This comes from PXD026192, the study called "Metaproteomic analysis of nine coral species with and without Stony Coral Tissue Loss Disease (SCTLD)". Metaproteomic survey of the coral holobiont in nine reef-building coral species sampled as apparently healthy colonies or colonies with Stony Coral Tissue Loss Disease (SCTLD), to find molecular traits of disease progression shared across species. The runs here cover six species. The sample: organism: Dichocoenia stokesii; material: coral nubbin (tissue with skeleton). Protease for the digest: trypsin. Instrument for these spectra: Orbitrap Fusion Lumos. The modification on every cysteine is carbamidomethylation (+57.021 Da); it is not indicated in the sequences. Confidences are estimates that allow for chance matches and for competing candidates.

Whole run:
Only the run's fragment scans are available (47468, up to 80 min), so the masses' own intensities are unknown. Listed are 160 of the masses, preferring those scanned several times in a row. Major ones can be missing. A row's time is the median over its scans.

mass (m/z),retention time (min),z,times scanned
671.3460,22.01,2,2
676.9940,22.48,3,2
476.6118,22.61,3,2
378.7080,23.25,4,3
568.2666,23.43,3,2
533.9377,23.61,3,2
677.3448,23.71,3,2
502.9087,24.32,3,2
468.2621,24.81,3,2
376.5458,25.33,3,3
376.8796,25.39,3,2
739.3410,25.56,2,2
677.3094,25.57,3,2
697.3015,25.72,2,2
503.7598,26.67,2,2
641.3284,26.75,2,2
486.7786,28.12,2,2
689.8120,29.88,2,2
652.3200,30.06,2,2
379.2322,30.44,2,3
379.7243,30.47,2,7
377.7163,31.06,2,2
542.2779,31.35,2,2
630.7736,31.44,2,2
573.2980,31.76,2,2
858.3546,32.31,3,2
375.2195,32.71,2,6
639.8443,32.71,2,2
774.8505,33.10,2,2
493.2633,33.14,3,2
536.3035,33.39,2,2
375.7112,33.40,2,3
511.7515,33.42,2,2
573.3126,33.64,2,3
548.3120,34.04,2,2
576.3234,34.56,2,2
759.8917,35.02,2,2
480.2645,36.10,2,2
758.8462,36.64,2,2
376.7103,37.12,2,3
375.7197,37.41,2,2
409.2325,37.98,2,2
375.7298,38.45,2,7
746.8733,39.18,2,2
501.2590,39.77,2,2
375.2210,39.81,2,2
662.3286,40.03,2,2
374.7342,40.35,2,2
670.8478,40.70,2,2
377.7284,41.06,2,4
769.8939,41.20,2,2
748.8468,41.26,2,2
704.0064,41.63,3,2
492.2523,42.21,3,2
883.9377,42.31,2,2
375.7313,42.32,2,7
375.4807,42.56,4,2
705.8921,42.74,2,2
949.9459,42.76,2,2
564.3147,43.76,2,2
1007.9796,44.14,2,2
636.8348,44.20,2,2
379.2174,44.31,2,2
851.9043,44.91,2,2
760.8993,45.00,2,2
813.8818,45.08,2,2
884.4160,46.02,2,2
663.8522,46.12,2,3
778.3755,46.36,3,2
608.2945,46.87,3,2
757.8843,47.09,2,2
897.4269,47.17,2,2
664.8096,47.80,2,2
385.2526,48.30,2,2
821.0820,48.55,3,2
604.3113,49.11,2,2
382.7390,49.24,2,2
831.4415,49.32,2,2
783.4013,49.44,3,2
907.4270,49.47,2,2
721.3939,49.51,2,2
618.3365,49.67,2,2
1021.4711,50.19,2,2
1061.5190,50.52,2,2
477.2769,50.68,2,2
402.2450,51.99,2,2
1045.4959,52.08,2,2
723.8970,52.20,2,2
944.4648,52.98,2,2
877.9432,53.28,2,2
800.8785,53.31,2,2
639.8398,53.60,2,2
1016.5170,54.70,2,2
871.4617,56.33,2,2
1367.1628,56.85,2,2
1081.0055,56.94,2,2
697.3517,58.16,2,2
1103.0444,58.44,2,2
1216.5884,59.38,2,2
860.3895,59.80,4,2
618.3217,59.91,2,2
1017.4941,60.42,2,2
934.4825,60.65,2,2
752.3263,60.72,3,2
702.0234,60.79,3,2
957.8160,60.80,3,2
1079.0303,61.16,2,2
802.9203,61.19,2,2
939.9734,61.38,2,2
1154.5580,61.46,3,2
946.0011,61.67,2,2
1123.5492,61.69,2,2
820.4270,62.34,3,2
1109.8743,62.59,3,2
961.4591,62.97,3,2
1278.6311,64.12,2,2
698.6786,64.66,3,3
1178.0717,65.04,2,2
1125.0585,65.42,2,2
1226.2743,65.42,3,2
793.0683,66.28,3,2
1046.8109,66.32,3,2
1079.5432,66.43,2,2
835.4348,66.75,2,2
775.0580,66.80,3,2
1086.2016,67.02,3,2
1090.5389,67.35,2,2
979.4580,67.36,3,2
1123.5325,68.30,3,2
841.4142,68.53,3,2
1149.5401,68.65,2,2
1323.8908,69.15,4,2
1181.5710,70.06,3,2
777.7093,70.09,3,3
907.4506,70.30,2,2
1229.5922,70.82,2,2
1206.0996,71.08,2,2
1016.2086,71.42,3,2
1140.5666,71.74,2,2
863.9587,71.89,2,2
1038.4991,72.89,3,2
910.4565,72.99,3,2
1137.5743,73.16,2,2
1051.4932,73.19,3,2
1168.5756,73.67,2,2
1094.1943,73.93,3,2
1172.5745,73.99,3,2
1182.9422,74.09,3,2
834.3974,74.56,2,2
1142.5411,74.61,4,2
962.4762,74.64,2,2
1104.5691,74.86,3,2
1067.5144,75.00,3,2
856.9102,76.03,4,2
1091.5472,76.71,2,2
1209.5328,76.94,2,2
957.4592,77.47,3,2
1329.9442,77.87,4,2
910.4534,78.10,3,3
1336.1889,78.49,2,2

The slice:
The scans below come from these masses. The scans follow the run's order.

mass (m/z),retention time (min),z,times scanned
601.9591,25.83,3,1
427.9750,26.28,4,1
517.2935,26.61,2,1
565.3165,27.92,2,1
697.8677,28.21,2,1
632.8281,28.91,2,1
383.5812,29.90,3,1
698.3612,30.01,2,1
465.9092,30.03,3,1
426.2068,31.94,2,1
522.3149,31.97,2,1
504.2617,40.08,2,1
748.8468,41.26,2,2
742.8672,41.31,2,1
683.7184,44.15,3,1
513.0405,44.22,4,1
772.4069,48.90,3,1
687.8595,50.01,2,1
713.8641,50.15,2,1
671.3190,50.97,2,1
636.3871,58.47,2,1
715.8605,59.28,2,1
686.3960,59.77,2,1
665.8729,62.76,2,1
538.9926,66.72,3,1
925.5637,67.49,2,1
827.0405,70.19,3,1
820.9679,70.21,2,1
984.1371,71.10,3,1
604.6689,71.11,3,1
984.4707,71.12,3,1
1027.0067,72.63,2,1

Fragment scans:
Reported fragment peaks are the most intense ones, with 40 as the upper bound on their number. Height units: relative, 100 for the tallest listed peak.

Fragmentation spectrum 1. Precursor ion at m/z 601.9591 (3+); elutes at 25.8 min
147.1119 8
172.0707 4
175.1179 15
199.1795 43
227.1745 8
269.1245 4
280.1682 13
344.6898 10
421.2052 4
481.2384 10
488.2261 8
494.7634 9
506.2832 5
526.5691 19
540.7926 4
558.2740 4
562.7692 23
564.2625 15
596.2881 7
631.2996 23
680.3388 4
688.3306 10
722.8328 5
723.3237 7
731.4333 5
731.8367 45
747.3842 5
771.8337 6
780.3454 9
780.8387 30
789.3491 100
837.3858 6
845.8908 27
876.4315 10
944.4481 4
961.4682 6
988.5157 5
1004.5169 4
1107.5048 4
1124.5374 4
Proposed peptide: none found

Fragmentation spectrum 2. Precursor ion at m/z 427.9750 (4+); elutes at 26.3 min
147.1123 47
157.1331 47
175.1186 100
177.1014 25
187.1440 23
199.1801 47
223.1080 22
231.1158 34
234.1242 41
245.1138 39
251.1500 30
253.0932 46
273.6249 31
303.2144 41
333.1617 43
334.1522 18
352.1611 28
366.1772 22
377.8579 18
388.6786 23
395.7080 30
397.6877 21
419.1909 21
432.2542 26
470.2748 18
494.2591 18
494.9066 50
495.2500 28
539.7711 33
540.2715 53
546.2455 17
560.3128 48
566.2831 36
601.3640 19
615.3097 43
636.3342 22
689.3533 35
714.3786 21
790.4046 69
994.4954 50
Proposed peptide: ILHDVHGFTEQEKR
Conf.: 0.99
Lower-ranked matches: none
Peak labels: 175.1186 = y1 | 199.1801 = a2 | 303.2144 = y2 | 352.1611 = HDV internal | 366.1772 = LHD internal | 377.8579 = y9+++ | 395.7080 = y6++ | 432.2542 = y3 | 494.9066 = y12+++ | 560.3128 = y4 | 566.2831 = y9++ | 689.3533 = y5 | 790.4046 = y6 | 994.4954 = y8

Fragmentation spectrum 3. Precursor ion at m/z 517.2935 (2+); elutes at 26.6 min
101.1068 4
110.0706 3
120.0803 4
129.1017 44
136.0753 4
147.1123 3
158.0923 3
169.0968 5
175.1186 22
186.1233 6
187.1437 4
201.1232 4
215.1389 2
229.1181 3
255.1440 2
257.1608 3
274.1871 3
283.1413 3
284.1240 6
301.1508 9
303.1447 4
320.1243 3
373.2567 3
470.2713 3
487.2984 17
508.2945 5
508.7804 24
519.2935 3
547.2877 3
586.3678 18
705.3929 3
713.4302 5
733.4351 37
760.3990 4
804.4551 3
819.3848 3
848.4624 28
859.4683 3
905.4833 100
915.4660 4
Proposed peptide: KGDFINAIR
Conf.: 0.99
Lower-ranked matches: none
Peak labels: 101.1068 = a1 | 120.0803 = imm. F | 158.0923 = y1-NH3 | 169.0968 = b2-NH3 | 175.1186 = y1 | 186.1233 = b2 | 283.1413 = b3-H2O | 284.1240 = b3-NH3 | 301.1508 = b3 | 320.1243 = GDF internal | 508.7804 = precursor-NH3++ | 586.3678 = y5 | 733.4351 = y6 | 848.4624 = y7 | 859.4683 = b8 | 905.4833 = y8

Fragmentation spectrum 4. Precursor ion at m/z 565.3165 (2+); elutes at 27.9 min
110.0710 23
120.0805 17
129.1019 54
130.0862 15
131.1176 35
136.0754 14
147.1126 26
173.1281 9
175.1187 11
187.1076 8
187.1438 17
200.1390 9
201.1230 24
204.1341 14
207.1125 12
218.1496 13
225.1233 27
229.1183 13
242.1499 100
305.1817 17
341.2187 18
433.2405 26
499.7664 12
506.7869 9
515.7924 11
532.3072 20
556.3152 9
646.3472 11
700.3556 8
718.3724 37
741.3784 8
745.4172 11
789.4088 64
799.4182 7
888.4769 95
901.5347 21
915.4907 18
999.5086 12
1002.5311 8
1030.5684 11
Proposed peptide: LQVAGEVGATGK
Conf.: 0.99
Lower-ranked matches: none
Peak labels: 129.1019 = y1-H2O | 130.0862 = y1-NH3 | 147.1126 = y1 | 187.1076 = y2-NH3 | 201.1230 = EV-CO internal | 204.1341 = y2 | 225.1233 = b2-NH3 | 229.1183 = EV internal | 242.1499 = b2 | 305.1817 = y3 | 341.2187 = b3 | 433.2405 = y5 | 499.7664 = y11-H2O++ | 532.3072 = y6 | 700.3556 = y8-H2O | 718.3724 = y8 | 789.4088 = y9 | 888.4769 = y10 | 999.5086 = y11-NH3

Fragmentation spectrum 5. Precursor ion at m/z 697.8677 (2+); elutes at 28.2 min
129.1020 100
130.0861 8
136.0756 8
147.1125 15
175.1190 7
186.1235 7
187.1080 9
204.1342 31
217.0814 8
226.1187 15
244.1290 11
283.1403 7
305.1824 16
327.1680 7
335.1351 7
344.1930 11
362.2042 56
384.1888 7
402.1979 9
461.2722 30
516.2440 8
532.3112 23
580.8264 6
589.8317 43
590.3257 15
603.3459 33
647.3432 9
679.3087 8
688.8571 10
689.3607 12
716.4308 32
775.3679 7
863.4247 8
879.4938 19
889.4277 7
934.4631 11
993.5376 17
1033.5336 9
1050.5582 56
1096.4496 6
Proposed peptide: TDKGNYLAAVGTGK
Conf.: 0.99
Lower-ranked matches: none
Peak labels: 129.1020 = y1-H2O | 130.0861 = y1-NH3 | 136.0756 = imm. Y | 147.1125 = y1 | 186.1235 = y2-H2O | 187.1080 = y2-NH3 | 204.1342 = y2 | 217.0814 = b2 | 244.1290 = DK internal | 305.1824 = y3 | 327.1680 = b3-H2O | 335.1351 = GNY internal | 344.1930 = y4-H2O | 362.2042 = y4 | 384.1888 = b4-H2O | 402.1979 = b4 | 461.2722 = y5 | 516.2440 = b5 | 532.3112 = y6 | 580.8264 = y12-H2O++ | 589.8317 = y12++ | 603.3459 = y7 | 647.3432 = y13++ | 679.3087 = b6 | 688.8571 = precursor-H2O++ | 689.3607 = precursor-NH3++ | 716.4308 = y8 | 775.3679 = b7-NH3 | 863.4247 = b8 | 879.4938 = y9 | 934.4631 = b9 | 993.5376 = y10 | 1033.5336 = b10 | 1050.5582 = y11

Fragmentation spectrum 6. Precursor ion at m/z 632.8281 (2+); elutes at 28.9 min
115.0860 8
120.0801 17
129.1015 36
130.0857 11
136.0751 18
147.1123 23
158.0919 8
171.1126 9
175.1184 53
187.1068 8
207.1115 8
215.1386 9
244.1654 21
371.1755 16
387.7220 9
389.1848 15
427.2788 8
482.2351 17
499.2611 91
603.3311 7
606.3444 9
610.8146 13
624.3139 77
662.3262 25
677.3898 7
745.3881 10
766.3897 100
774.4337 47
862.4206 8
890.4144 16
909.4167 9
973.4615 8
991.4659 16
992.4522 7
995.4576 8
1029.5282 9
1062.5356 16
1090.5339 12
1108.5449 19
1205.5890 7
Proposed peptide: RLNDFPM[Oxidation]TVR
Conf.: 0.98
Lower-ranked matches: none
Peak labels: 120.0801 = imm. F | 158.0919 = y1-NH3 | 175.1184 = y1 | 482.2351 = b4-NH3 | 499.2611 = b4 | 624.3139 = precursor-NH3++ | 766.3897 = y6 | 862.4206 = a7 | 890.4144 = b7 | 973.4615 = b8-H2O | 991.4659 = b8 | 995.4576 = y8 | 1062.5356 = a9 | 1090.5339 = b9 | 1108.5449 = y9

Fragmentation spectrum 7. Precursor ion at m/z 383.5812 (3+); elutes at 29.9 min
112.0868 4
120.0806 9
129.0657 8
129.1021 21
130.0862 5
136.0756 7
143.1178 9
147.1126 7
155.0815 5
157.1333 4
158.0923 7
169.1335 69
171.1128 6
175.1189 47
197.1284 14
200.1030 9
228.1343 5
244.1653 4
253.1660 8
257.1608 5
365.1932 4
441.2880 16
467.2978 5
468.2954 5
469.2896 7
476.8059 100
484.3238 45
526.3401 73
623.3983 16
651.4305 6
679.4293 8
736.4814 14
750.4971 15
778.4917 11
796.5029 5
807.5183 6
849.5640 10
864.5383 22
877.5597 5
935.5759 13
Proposed peptide: PVAGALRPIVR
Conf.: 0.99
Lower-ranked matches: none
Peak labels: 112.0868 = imm. R-NH3 | 129.0657 = AG internal | 143.1178 = VA-CO internal | 158.0923 = y1-NH3 | 169.1335 = a2 | 171.1128 = VA internal | 175.1189 = y1 | 197.1284 = b2 | 200.1030 = AGA internal | 228.1343 = VAG internal | 257.1608 = y2-NH3 | 441.2880 = y8++ | 467.2978 = y4-NH3 | 468.2954 = y9-NH3++ | 476.8059 = y9++ | 484.3238 = y4 | 526.3401 = y10++ | 623.3983 = y5-NH3 | 736.4814 = y6-NH3 | 807.5183 = y7-NH3 | 864.5383 = y8-NH3 | 935.5759 = y9-NH3

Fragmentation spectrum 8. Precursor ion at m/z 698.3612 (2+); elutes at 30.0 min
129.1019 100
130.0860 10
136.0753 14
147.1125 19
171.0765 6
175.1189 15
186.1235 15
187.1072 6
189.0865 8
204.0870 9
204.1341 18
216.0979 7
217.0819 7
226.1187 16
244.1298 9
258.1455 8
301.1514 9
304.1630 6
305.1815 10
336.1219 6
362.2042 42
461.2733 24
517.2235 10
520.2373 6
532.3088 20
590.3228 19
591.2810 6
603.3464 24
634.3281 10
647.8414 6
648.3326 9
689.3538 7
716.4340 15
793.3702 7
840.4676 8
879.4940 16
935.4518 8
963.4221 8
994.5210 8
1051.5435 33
Relative to scan 5, this peptide measures about 0.99 Da heavier. The peaks in common include scan 5's y2, y3, y4, y5, y6, y7, y8 and y9. Moved by the same mass, divided by the ion's charge: scan 5's b5 to 517.2235, b9 to 935.4518, y10 to 994.5210, y11 to 1051.5435, y12++ to 590.3228.
Proposed peptide: TDKGN[Deamidated]YLAAVGTGK
Conf.: 0.99
Lower-ranked matches: none
Peak labels: 129.1019 = y1-H2O | 130.0860 = y1-NH3 | 136.0753 = imm. Y | 147.1125 = y1 | 186.1235 = y2-H2O | 187.1072 = y2-NH3 | 189.0865 = a2 | 204.1341 = y2 | 216.0979 = GTG internal | 217.0819 = b2 | 244.1298 = DK internal | 258.1455 = VGT internal | 301.1514 = DKG internal | 305.1815 = y3 | 336.1219 = GN[Deamidated]Y internal | 362.2042 = y4 | 461.2733 = y5 | 517.2235 = b5 | 532.3088 = y6 | 590.3228 = y12++ | 603.3464 = y7 | 647.8414 = y13++ | 689.3538 = precursor-H2O++ | 716.4340 = y8 | 793.3702 = b7 | 879.4940 = y9 | 935.4518 = b9 | 994.5210 = y10 | 1051.5435 = y11

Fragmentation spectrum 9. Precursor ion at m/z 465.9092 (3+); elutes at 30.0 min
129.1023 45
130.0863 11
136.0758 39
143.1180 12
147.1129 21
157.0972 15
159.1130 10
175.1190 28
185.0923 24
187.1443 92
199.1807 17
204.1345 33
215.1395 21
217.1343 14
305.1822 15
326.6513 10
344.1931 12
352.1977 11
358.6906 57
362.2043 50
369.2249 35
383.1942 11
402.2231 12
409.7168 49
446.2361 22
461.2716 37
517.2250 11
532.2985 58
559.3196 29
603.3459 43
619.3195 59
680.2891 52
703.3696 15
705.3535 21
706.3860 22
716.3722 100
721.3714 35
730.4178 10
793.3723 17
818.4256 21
Same neutral mass as scan 8, in a different charge state and at about the same time. Shared peaks include scan 8's b5, b7, y1, y2, y3, y4, y5 and y7.
Proposed peptide: TDKGN[Deamidated]YLAAVGTGK
Conf.: 0.95
Lower-ranked matches: none
Peak labels: 129.1023 = y1-H2O | 130.0863 = y1-NH3 | 136.0758 = imm. Y | 147.1129 = y1 | 204.1345 = y2 | 305.1822 = y3 | 344.1931 = y4-H2O | 362.2043 = y4 | 461.2716 = y5 | 517.2250 = b5 | 603.3459 = y7 | 680.2891 = b6 | 793.3723 = b7

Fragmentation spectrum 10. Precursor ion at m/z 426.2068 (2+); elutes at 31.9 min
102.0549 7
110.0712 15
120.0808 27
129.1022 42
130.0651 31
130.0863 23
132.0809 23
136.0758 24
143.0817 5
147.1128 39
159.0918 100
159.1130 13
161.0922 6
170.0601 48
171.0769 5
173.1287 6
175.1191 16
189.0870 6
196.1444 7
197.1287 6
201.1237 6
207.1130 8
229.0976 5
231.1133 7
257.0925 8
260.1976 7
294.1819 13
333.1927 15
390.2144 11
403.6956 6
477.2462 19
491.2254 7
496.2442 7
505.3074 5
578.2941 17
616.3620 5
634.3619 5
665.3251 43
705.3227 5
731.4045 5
Proposed peptide: WSTSGWK
Conf.: 0.98
Lower-ranked matches: none
Peak labels: 129.1022 = y1-H2O | 130.0863 = y1-NH3 | 147.1128 = y1 | 159.0918 = imm. W | 161.0922 = ST-CO internal | 171.0769 = ST-H2O internal | 189.0870 = ST internal | 333.1927 = y2 | 390.2144 = y3 | 477.2462 = y4 | 578.2941 = y5 | 665.3251 = y6

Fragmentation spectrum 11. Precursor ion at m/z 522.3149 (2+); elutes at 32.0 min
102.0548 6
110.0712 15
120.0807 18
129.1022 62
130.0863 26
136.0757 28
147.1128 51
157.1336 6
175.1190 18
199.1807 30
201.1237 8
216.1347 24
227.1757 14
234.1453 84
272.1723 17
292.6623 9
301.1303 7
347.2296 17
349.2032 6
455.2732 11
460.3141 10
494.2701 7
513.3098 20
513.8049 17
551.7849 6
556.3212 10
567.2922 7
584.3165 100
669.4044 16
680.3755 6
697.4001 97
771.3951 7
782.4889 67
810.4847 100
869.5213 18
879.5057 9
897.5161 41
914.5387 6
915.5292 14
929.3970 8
Proposed peptide: RGLQELLSK
Conf.: 0.99
Lower-ranked matches: none
Peak labels: 102.0548 = imm. E | 129.1022 = y1-H2O | 130.0863 = y1-NH3 | 147.1128 = y1 | 199.1807 = LL-CO internal | 201.1237 = LS internal | 216.1347 = y2-H2O | 227.1757 = LL internal | 234.1453 = y2 | 292.6623 = b5++ | 347.2296 = y3 | 349.2032 = b6++ | 455.2732 = b4 | 460.3141 = y4 | 513.3098 = precursor-H2O++ | 513.8049 = precursor-NH3++ | 556.3212 = a5 | 567.2922 = b5-NH3 | 584.3165 = b5 | 669.4044 = a6 | 680.3755 = b6-NH3 | 697.4001 = b6 | 782.4889 = a7 | 810.4847 = b7 | 869.5213 = a8 | 879.5057 = b8-H2O | 897.5161 = b8

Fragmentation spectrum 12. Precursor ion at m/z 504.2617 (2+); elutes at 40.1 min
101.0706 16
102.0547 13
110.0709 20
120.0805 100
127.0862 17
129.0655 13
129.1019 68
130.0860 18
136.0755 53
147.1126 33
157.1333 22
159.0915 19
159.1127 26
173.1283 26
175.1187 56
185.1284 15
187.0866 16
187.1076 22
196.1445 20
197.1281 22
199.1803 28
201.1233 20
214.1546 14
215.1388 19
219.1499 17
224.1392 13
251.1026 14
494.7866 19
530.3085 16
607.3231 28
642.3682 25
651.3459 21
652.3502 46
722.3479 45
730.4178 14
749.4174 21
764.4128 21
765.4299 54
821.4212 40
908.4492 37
Proposed peptide: VSVDEFVGR
Conf.: 0.99
Lower-ranked matches: none
Peak labels: 102.0547 = imm. E | 120.0805 = imm. F | 159.1127 = a2 | 175.1187 = y1 | 187.1076 = b2 | 607.3231 = y5 | 722.3479 = y6 | 821.4212 = y7 | 908.4492 = y8

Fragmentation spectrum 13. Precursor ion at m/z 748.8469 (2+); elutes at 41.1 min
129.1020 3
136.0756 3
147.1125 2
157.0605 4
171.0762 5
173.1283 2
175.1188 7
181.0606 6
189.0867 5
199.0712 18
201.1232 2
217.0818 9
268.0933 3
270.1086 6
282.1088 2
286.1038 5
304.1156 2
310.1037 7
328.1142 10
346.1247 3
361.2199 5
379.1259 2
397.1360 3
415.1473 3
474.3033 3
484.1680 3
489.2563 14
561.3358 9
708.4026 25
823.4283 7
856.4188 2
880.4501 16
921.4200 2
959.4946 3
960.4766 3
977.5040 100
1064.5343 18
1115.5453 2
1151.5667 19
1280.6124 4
Proposed peptide: ESESSPGDFSLSVR
Conf.: 0.99
Lower-ranked matches: none
Peak labels: 173.1283 = SL-CO internal | 175.1188 = y1 | 189.0867 = a2 | 199.0712 = b2-H2O | 201.1232 = SL internal | 217.0818 = b2 | 270.1086 = PGD internal | 286.1038 = SES-H2O internal | 304.1156 = SES internal | 328.1142 = b3-H2O | 346.1247 = b3 | 361.2199 = y3 | 415.1473 = b4-H2O | 474.3033 = y4 | 489.2563 = y9++ | 561.3358 = y5 | 708.4026 = y6 | 823.4283 = y7 | 880.4501 = y8 | 959.4946 = y9-H2O | 960.4766 = y9-NH3 | 977.5040 = y9 | 1064.5343 = y10 | 1151.5667 = y11 | 1280.6124 = y12

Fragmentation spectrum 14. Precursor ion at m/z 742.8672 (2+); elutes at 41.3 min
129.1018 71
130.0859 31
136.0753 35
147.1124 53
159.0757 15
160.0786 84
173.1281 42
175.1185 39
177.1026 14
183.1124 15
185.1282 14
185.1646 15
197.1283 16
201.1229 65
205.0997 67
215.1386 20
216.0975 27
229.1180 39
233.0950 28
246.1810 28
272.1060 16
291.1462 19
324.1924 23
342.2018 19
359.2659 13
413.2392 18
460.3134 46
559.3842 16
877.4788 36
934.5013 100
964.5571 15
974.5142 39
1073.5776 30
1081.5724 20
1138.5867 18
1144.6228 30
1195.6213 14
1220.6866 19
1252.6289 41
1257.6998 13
Proposed peptide: MTGGGFGGCTVTLVK
Conf.: 0.99
Lower-ranked matches: none
Peak labels: 129.1018 = y1-H2O | 130.0859 = y1-NH3 | 147.1124 = y1 | 159.0757 = TG internal | 173.1281 = TV-CO internal | 183.1124 = TV-H2O internal | 197.1283 = TL-H2O internal | 201.1229 = TV internal | 205.0997 = a2 | 215.1386 = TL internal | 216.0975 = TGG internal | 233.0950 = b2 | 246.1810 = y2 | 272.1060 = b3-H2O | 359.2659 = y3 | 460.3134 = y4 | 559.3842 = y5 | 877.4788 = y8 | 934.5013 = y9 | 1081.5724 = y10 | 1138.5867 = y11 | 1195.6213 = y12 | 1252.6289 = y13

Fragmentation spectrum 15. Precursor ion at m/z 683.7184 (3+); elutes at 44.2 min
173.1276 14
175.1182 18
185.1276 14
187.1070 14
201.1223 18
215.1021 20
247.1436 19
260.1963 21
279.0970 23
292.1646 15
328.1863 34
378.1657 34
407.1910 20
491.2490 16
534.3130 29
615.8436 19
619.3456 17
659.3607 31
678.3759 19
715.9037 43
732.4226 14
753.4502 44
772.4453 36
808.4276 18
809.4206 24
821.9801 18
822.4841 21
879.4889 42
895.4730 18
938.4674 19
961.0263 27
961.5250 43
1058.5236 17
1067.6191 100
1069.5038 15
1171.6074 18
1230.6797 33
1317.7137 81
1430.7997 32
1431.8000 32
Proposed peptide: no confident match

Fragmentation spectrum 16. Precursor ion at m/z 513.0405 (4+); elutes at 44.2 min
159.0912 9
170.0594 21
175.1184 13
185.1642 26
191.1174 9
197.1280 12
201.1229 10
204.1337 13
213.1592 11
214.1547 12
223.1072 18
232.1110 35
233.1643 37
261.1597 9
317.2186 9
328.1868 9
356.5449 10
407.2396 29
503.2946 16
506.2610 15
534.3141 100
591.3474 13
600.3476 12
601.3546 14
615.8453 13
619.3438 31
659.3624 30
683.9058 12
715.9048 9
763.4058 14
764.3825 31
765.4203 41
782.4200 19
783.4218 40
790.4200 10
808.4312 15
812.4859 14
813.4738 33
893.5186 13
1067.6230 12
Proposed peptide: none found

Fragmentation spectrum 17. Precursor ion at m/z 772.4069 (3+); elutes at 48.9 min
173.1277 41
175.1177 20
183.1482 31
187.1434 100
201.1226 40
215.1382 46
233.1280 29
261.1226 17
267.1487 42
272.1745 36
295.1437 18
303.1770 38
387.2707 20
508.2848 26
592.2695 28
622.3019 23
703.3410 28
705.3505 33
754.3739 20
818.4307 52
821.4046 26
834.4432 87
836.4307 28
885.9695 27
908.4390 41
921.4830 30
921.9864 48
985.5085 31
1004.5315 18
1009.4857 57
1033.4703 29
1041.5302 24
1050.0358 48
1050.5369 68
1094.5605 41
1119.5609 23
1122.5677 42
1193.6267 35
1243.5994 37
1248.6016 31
Proposed peptide: SIAVHPTQPYVLTSSDDMLIK
Conf.: 0.99
Lower-ranked matches: none
Peak labels: 173.1277 = a2 | 187.1434 = y3++ | 201.1226 = b2 | 508.2848 = b5 | 821.4046 = y7 | 834.4432 = b8 | 908.4390 = y8 | 1009.4857 = y9 | 1094.5605 = b10 | 1122.5677 = y10 | 1193.6267 = b11

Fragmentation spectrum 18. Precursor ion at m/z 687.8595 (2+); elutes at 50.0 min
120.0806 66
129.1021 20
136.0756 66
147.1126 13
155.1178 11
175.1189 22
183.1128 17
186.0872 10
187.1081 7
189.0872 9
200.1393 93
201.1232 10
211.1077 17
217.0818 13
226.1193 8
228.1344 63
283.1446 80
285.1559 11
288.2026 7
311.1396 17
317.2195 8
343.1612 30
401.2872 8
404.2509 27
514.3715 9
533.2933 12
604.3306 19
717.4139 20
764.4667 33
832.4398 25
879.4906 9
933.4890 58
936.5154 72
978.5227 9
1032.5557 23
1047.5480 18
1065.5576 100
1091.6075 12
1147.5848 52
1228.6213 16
Proposed peptide: DLNVTDLAESGLK
Conf.: 0.99
Lower-ranked matches: none
Peak labels: 129.1021 = y1-H2O | 147.1126 = y1 | 201.1232 = a2 | 211.1077 = b2-H2O | 317.2195 = y3 | 343.1612 = b3 | 404.2509 = y4 | 533.2933 = y5 | 604.3306 = y6 | 717.4139 = y7 | 832.4398 = y8 | 933.4890 = y9 | 1032.5557 = y10

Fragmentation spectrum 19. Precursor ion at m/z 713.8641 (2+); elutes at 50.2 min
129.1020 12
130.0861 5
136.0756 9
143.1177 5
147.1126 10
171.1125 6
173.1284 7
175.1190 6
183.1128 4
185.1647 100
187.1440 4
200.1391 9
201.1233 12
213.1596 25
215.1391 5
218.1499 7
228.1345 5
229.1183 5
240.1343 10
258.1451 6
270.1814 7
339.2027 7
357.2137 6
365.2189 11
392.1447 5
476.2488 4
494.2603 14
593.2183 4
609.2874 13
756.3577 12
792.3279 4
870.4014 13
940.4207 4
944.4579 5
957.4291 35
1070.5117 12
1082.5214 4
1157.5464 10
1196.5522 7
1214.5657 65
Proposed peptide: VLGSLSNFDEFAK
Conf.: 0.50
Lower-ranked matches: VIGSLSNFDEFAK - 0.50
Peak labels for the first candidate: 129.1020 = y1-H2O | 130.0861 = y1-NH3 | 143.1177 = LG-CO internal | 147.1126 = y1 | 171.1125 = LG internal | 185.1647 = a2 | 200.1391 = y2-H2O | 201.1233 = y2-NH3 | 213.1596 = b2 | 218.1499 = y2 | 240.1343 = LGS-H2O internal | 258.1451 = LGS internal | 270.1814 = b3 | 339.2027 = b4-H2O | 357.2137 = b4 | 365.2189 = y3 | 392.1447 = FDE internal | 476.2488 = y4-H2O | 494.2603 = y4 | 609.2874 = y5 | 756.3577 = y6 | 870.4014 = y7 | 957.4291 = y8 | 1070.5117 = y9 | 1157.5464 = y10 | 1196.5522 = y11-H2O | 1214.5657 = y11

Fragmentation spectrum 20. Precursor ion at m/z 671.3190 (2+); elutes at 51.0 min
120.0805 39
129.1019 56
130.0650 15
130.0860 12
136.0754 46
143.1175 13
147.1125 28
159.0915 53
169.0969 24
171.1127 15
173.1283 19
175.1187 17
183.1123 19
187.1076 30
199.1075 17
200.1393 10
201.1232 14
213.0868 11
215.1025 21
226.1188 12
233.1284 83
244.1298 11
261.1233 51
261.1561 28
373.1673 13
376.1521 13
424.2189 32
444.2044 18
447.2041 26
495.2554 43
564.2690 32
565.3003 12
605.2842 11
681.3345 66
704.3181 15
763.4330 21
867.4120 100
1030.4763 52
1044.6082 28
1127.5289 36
Proposed peptide: VDPYWWAYNK
Conf.: 0.99
Lower-ranked matches: none
Peak labels: 129.1019 = y1-H2O | 130.0860 = y1-NH3 | 136.0754 = imm. Y | 147.1125 = y1 | 159.0915 = imm. W | 187.1076 = a2 | 213.0868 = DP internal | 215.1025 = b2 | 233.1284 = PY-CO internal | 244.1298 = y2-NH3 | 261.1233 = PY internal | 261.1561 = y2 | 373.1673 = WW internal | 376.1521 = DPY internal | 424.2189 = y3 | 444.2044 = WWA internal | 447.2041 = PYW internal | 495.2554 = y4 | 564.2690 = y8++ | 681.3345 = y5 | 704.3181 = PYWWA internal | 867.4120 = y6 | 1030.4763 = y7 | 1127.5289 = y8

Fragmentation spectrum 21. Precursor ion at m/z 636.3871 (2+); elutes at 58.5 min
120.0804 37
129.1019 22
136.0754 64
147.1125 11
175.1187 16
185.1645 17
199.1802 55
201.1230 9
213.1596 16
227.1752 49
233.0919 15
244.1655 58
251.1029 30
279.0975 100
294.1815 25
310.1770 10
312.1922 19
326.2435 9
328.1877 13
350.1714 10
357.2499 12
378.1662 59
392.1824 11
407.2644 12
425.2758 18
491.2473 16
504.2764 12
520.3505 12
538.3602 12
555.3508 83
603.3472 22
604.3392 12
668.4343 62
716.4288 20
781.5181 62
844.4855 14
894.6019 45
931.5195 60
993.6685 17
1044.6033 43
Proposed peptide: YDVLILPTIPK
Conf.: 0.99
Lower-ranked matches: none
Peak labels: 129.1019 = y1-H2O | 136.0754 = imm. Y | 147.1125 = y1 | 185.1645 = VL-CO internal | 213.1596 = VL internal | 244.1655 = y2 | 251.1029 = a2 | 279.0975 = b2 | 294.1815 = LPT-H2O internal | 312.1922 = LPT internal | 326.2435 = VLI internal | 328.1877 = DVL internal | 350.1714 = a3 | 357.2499 = y3 | 378.1662 = b3 | 425.2758 = ILPT internal | 491.2473 = b4 | 555.3508 = y5 | 604.3392 = b5 | 668.4343 = y6 | 781.5181 = y7 | 894.6019 = y8 | 993.6685 = y9
Probable co-eluting peptide: LLISQLVELSR, charge 2, m/z 635.89; its peaks: 175.1187 = y1 | 227.1752 = b2 | 504.2764 = y4 | 603.3472 = y5 | 716.4288 = y6 | 844.4855 = y7 | 931.5195 = y8 | 1044.6033 = y9

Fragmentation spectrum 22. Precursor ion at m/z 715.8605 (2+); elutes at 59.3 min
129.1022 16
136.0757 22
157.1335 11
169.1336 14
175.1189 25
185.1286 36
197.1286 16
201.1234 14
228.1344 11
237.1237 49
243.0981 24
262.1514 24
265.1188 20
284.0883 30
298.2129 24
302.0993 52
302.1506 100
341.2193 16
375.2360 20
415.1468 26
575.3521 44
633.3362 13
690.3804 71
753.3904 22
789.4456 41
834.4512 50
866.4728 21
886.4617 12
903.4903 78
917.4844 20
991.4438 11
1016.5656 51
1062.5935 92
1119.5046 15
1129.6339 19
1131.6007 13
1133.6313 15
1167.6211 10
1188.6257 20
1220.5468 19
Proposed peptide: [Acetyl]-AEGDLNVDSIISR
Conf.: 0.99
Lower-ranked matches: none
Peak labels: 175.1189 = y1 | 243.0981 = b2 | 262.1514 = y2 | 284.0883 = EGD-H2O internal | 302.0993 = EGD internal | 375.2360 = y3 | 415.1468 = b4 | 575.3521 = y5 | 690.3804 = y6 | 789.4456 = y7 | 886.4617 = y8-NH3 | 903.4903 = y8 | 1016.5656 = y9 | 1131.6007 = y10 | 1188.6257 = y11

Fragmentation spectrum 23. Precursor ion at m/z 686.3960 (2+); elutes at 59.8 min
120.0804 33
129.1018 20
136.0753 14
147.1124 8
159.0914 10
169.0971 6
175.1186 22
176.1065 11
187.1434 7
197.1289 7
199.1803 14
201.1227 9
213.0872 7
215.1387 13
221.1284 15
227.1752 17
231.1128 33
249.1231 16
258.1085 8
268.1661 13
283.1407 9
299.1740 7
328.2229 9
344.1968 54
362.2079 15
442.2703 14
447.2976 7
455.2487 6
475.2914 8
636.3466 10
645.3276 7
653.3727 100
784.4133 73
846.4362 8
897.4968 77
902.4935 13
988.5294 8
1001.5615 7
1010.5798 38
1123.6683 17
Proposed peptide: FTLLIMPNGPIR
Conf.: 0.99
Lower-ranked matches: none
Peak labels: 120.0804 = imm. F | 175.1186 = y1 | 187.1434 = TL-CO internal | 197.1289 = TL-H2O internal | 199.1803 = LL-CO internal | 215.1387 = TL internal | 221.1284 = a2 | 227.1752 = LL internal | 231.1128 = b2-H2O | 249.1231 = b2 | 268.1661 = GPI internal | 328.2229 = TLL internal | 344.1968 = b3-H2O | 362.2079 = b3 | 447.2976 = a4 | 475.2914 = b4 | 636.3466 = y6-NH3 | 653.3727 = y6 | 784.4133 = y7 | 897.4968 = y8 | 1010.5798 = y9 | 1123.6683 = y10

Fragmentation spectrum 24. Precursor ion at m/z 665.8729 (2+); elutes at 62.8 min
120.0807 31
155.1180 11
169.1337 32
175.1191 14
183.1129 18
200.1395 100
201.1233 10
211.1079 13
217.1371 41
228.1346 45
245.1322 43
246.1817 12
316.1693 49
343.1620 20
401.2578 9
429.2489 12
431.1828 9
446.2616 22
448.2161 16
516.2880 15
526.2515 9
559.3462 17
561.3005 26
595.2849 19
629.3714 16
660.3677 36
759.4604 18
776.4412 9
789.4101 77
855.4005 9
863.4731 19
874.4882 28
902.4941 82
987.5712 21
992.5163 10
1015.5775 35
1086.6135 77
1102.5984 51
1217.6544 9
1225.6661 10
Proposed peptide: LMALLEVISGER
Conf.: 0.99
Lower-ranked matches: none
Peak labels: 175.1191 = y1 | 183.1129 = IS-H2O internal | 201.1233 = IS internal | 217.1371 = a2 | 245.1322 = b2 | 316.1693 = b3 | 401.2578 = a4 | 429.2489 = b4 | 448.2161 = y4 | 561.3005 = y5 | 660.3677 = y6 | 789.4101 = y7 | 902.4941 = y8 | 1015.5775 = y9 | 1086.6135 = y10 | 1217.6544 = y11
Probable co-eluting peptide: NLDLDSIIAEVK, charge 2, m/z 665.37; its peaks: 228.1346 = b2 | 246.1817 = y2 | 343.1620 = b3 | 446.2616 = y4 | 559.3462 = y5 | 759.4604 = y7 | 874.4882 = y8 | 987.5712 = y9 | 1102.5984 = y10

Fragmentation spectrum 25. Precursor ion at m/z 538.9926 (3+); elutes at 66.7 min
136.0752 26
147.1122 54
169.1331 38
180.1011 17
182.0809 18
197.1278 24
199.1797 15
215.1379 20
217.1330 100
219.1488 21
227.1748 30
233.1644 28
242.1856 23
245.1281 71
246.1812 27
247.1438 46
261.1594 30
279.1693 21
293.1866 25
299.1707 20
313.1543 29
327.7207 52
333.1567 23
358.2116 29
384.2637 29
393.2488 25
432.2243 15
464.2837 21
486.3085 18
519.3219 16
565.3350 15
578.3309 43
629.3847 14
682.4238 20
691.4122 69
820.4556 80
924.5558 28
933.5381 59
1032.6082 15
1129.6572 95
Proposed peptide: PFLKPVLELNAFVK
Conf.: 0.99
Lower-ranked matches: none
Peak labels: 147.1122 = y1 | 197.1278 = y3++ | 217.1330 = a2 | 219.1488 = FV-CO internal | 233.1644 = FL-CO internal | 242.1856 = LK internal | 245.1281 = b2 | 246.1812 = y2 | 247.1438 = FV internal | 261.1594 = FL internal | 299.1707 = LNA internal | 333.1567 = NAF internal | 358.2116 = b3 | 393.2488 = y3 | 432.2243 = NAFV internal | 464.2837 = y4 | 486.3085 = b4 | 519.3219 = b9++ | 565.3350 = y10++ | 578.3309 = y5 | 629.3847 = y11++ | 682.4238 = b6 | 691.4122 = y6 | 820.4556 = y7 | 924.5558 = b8 | 933.5381 = y8 | 1032.6082 = y9 | 1129.6572 = y10

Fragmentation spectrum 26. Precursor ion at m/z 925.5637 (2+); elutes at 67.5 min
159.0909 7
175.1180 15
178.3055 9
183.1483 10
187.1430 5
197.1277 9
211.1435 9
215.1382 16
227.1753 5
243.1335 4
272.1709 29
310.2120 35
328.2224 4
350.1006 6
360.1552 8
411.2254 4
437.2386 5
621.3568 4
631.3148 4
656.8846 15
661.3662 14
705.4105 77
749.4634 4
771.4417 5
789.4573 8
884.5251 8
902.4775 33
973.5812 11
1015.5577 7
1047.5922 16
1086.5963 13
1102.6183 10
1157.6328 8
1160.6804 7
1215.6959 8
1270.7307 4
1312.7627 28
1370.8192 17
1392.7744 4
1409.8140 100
Proposed peptide: LTILPPIEALKPLFER
Conf.: 0.99
Lower-ranked matches: none
Peak labels: 175.1180 = y1 | 183.1483 = LP-CO internal | 187.1430 = a2 | 197.1277 = b2-H2O | 211.1435 = LP internal | 215.1382 = b2 | 227.1753 = IL internal | 243.1335 = IE internal | 310.2120 = b3-H2O | 328.2224 = b3 | 411.2254 = PIEA internal | 437.2386 = PPIE internal | 621.3568 = PPIEAL internal | 656.8846 = y11++ | 661.3662 = y5 | 705.4105 = y12++ | 771.4417 = y6-H2O | 789.4573 = y6 | 884.5251 = y7-H2O | 973.5812 = y8 | 1102.6183 = y9 | 1215.6959 = y10 | 1312.7627 = y11 | 1392.7744 = y12-NH3 | 1409.8140 = y12

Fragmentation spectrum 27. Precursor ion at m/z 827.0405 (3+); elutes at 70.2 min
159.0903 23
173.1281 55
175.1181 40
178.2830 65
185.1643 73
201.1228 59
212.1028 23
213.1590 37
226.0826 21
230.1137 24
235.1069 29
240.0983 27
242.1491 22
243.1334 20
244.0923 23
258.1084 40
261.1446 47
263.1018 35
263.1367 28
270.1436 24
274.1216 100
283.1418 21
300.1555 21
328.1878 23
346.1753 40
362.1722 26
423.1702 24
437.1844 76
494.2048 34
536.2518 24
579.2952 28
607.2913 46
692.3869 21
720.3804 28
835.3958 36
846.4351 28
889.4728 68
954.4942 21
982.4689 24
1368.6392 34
Proposed peptide: LCYVALDFEQEMQTAASSSSLE
Conf.: 0.90
Lower-ranked matches: none
Peak labels: 212.1028 = AAS-H2O internal | 230.1137 = AAS internal | 243.1334 = y2-H2O | 261.1446 = y2 | 274.1216 = b2 | 300.1555 = ALD internal | 423.1702 = CYV internal | 437.1844 = b3 | 494.2048 = CYVA internal | 536.2518 = b4 | 579.2952 = a5 | 607.2913 = b5 | 720.3804 = b6 | 835.3958 = b7 | 982.4689 = b8

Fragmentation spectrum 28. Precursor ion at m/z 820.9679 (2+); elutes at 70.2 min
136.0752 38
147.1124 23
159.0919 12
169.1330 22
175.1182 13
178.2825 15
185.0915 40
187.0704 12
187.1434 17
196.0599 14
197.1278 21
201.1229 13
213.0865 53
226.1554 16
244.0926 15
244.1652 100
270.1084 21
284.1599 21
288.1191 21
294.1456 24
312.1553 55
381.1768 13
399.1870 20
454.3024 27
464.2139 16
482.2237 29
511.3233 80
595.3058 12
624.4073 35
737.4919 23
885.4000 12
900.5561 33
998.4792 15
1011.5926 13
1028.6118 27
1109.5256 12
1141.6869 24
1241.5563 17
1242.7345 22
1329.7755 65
Proposed peptide: DPVSTLQYLLGPLPK
Conf.: 0.99
Lower-ranked matches: none
Peak labels: 136.0752 = imm. Y | 147.1124 = y1 | 169.1330 = PV-CO internal | 185.0915 = a2 | 197.1278 = PV internal | 213.0865 = b2 | 226.1554 = y2-H2O | 244.1652 = y2 | 284.1599 = a3 | 294.1456 = b3-H2O | 312.1553 = b3 | 381.1768 = b4-H2O | 399.1870 = b4 | 454.3024 = y4 | 482.2237 = b5-H2O | 511.3233 = y5 | 595.3058 = b6-H2O | 624.4073 = y6 | 737.4919 = y7 | 900.5561 = y8 | 1011.5926 = y9-NH3 | 1028.6118 = y9 | 1141.6869 = y10 | 1242.7345 = y11 | 1329.7755 = y12

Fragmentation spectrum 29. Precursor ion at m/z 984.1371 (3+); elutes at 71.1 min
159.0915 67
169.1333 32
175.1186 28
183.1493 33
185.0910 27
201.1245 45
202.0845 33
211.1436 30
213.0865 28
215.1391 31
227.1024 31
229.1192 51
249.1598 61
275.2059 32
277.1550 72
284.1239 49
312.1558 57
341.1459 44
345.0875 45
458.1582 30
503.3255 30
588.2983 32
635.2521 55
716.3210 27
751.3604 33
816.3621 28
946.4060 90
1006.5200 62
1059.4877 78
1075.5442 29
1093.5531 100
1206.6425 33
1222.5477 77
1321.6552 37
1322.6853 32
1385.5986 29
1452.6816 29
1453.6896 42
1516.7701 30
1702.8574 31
Proposed peptide: MPENYPVDLYYLMDLSGSMVEDLKK
Conf.: 0.98
Lower-ranked matches: none
Peak labels: 275.2059 = y2 | 312.1558 = PVD internal | 341.1459 = PEN internal | 503.3255 = y4 | 588.2983 = PVDLY internal | 635.2521 = b5 | 946.4060 = b8 | 1006.5200 = y9 | 1059.4877 = b9 | 1075.5442 = y10-H2O | 1093.5531 = y10 | 1206.6425 = y11 | 1222.5477 = b10 | 1321.6552 = y12 | 1385.5986 = b11 | 1452.6816 = y13 | 1453.6896 = y13 isotope

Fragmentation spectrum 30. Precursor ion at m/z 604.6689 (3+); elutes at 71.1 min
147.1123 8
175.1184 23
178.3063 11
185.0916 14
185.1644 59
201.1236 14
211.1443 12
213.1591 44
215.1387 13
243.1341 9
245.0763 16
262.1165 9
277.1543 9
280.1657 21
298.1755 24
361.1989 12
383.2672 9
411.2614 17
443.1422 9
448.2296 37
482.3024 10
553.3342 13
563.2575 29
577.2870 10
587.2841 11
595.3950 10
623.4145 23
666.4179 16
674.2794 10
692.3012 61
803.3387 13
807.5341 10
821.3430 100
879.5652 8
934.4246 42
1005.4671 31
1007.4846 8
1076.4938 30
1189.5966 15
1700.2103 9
Proposed peptide: LVLPSLLAALEEDSWR
Conf.: 0.99
Lower-ranked matches: none
Peak labels: 175.1184 = y1 | 185.0916 = PS internal | 185.1644 = a2 | 201.1236 = SL internal | 211.1443 = LP internal | 213.1591 = b2 | 215.1387 = LE-CO internal | 243.1341 = LE internal | 245.0763 = ED internal | 280.1657 = LPS-H2O internal | 298.1755 = LPS internal | 361.1989 = y2 | 411.2614 = LPSL internal | 448.2296 = y3 | 553.3342 = PSLLAA internal | 563.2575 = y4 | 623.4145 = b6 | 674.2794 = y5-H2O | 692.3012 = y5 | 803.3387 = y6-H2O | 807.5341 = b8 | 821.3430 = y6 | 934.4246 = y7 | 1005.4671 = y8 | 1076.4938 = y9 | 1189.5966 = y10

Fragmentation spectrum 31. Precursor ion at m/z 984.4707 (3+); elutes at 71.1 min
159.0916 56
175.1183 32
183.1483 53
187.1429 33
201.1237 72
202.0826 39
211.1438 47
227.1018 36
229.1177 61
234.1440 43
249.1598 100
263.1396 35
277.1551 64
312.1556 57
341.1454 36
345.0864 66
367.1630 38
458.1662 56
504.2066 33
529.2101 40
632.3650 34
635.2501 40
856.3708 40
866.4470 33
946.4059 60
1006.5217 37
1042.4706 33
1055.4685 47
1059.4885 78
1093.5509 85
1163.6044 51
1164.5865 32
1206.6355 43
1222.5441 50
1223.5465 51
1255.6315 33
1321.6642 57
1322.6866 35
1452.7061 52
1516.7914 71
Proposed peptide: MPENYPVDLYYLMDLSGSMVEDLKK via the M+1 peak
Conf.: 0.90
Lower-ranked matches: none
Peak labels: 312.1556 = PVD internal | 341.1454 = PEN internal | 504.2066 = PENY internal | 632.3650 = y5 | 635.2501 = b5 | 946.4059 = b8 | 1006.5217 = y9 | 1042.4706 = b9-NH3 | 1059.4885 = b9 | 1093.5509 = y10 | 1206.6355 = y11 | 1222.5441 = b10 | 1223.5465 = b10 isotope | 1321.6642 = y12 | 1452.7061 = y13

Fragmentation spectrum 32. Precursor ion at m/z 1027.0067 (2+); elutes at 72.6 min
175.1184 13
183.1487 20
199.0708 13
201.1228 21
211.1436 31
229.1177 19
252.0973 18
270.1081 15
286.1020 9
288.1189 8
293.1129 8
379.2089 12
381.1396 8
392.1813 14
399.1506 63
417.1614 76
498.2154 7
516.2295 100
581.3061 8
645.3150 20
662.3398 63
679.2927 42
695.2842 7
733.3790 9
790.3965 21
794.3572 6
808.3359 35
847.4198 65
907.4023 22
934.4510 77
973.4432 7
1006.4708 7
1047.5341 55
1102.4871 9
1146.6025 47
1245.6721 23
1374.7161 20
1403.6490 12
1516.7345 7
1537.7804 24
Proposed peptide: [Acetyl]-ASSEVYEVVLSGGAPWGFR
Conf.: 0.99
Lower-ranked matches: none
Peak labels: 175.1184 = y1 | 201.1228 = LS internal | 270.1081 = b3-H2O | 288.1189 = b3 | 293.1129 = YE internal | 379.2089 = y3 | 392.1813 = EVY internal | 399.1506 = b4-H2O | 417.1614 = b4 | 498.2154 = b5-H2O | 516.2295 = b5 | 645.3150 = y5-NH3 | 662.3398 = y5 | 679.2927 = b6 | 733.3790 = y6 | 790.3965 = y7 | 808.3359 = b7 | 847.4198 = y8 | 907.4023 = b8 | 934.4510 = y9 | 1006.4708 = b9 | 1047.5341 = y10 | 1146.6025 = y11 | 1245.6721 = y12 | 1374.7161 = y13 | 1537.7804 = y14
Probable co-eluting peptide: DLVPLISTLEYNDWFTK, charge 2, m/z 1027.53; its peaks: 229.1177 = b2 | 581.3061 = y4 | 973.4432 = y7 | 1102.4871 = y8 | 1403.6490 = y11 | 1516.7345 = y12

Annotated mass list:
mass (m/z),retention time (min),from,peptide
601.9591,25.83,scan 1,not assigned
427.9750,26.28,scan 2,ILHDVHGFTEQEKR
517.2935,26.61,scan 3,KGDFINAIR
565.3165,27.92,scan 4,LQVAGEVGATGK
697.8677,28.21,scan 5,TDKGNYLAAVGTGK
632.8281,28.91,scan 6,RLNDFPM[Oxidation]TVR
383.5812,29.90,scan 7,PVAGALRPIVR
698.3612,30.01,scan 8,TDKGN[Deamidated]YLAAVGTGK
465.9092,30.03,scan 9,TDKGN[Deamidated]YLAAVGTGK
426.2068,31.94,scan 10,WSTSGWK
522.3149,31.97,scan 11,RGLQELLSK
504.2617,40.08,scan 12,VSVDEFVGR
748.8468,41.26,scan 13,ESESSPGDFSLSVR
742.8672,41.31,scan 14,MTGGGFGGCTVTLVK
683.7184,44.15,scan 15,not assigned
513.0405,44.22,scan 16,not assigned
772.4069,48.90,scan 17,SIAVHPTQPYVLTSSDDMLIK
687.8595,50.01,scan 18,DLNVTDLAESGLK
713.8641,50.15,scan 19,VLGSLSNFDEFAK (I or L uncertain)
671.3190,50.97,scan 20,VDPYWWAYNK
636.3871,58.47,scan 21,YDVLILPTIPK
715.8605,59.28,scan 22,[Acetyl]-AEGDLNVDSIISR
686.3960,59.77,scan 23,FTLLIMPNGPIR
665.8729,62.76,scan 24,LMALLEVISGER
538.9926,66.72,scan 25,PFLKPVLELNAFVK
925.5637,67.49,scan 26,LTILPPIEALKPLFER
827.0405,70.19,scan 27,LCYVALDFEQEMQTAASSSSLE
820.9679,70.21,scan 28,DPVSTLQYLLGPLPK
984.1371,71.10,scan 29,MPENYPVDLYYLMDLSGSMVEDLKK
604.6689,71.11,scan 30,LVLPSLLAALEEDSWR
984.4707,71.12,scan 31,MPENYPVDLYYLMDLSGSMVEDLKK via the M+1 peak
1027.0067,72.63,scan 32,[Acetyl]-ASSEVYEVVLSGGAPWGFR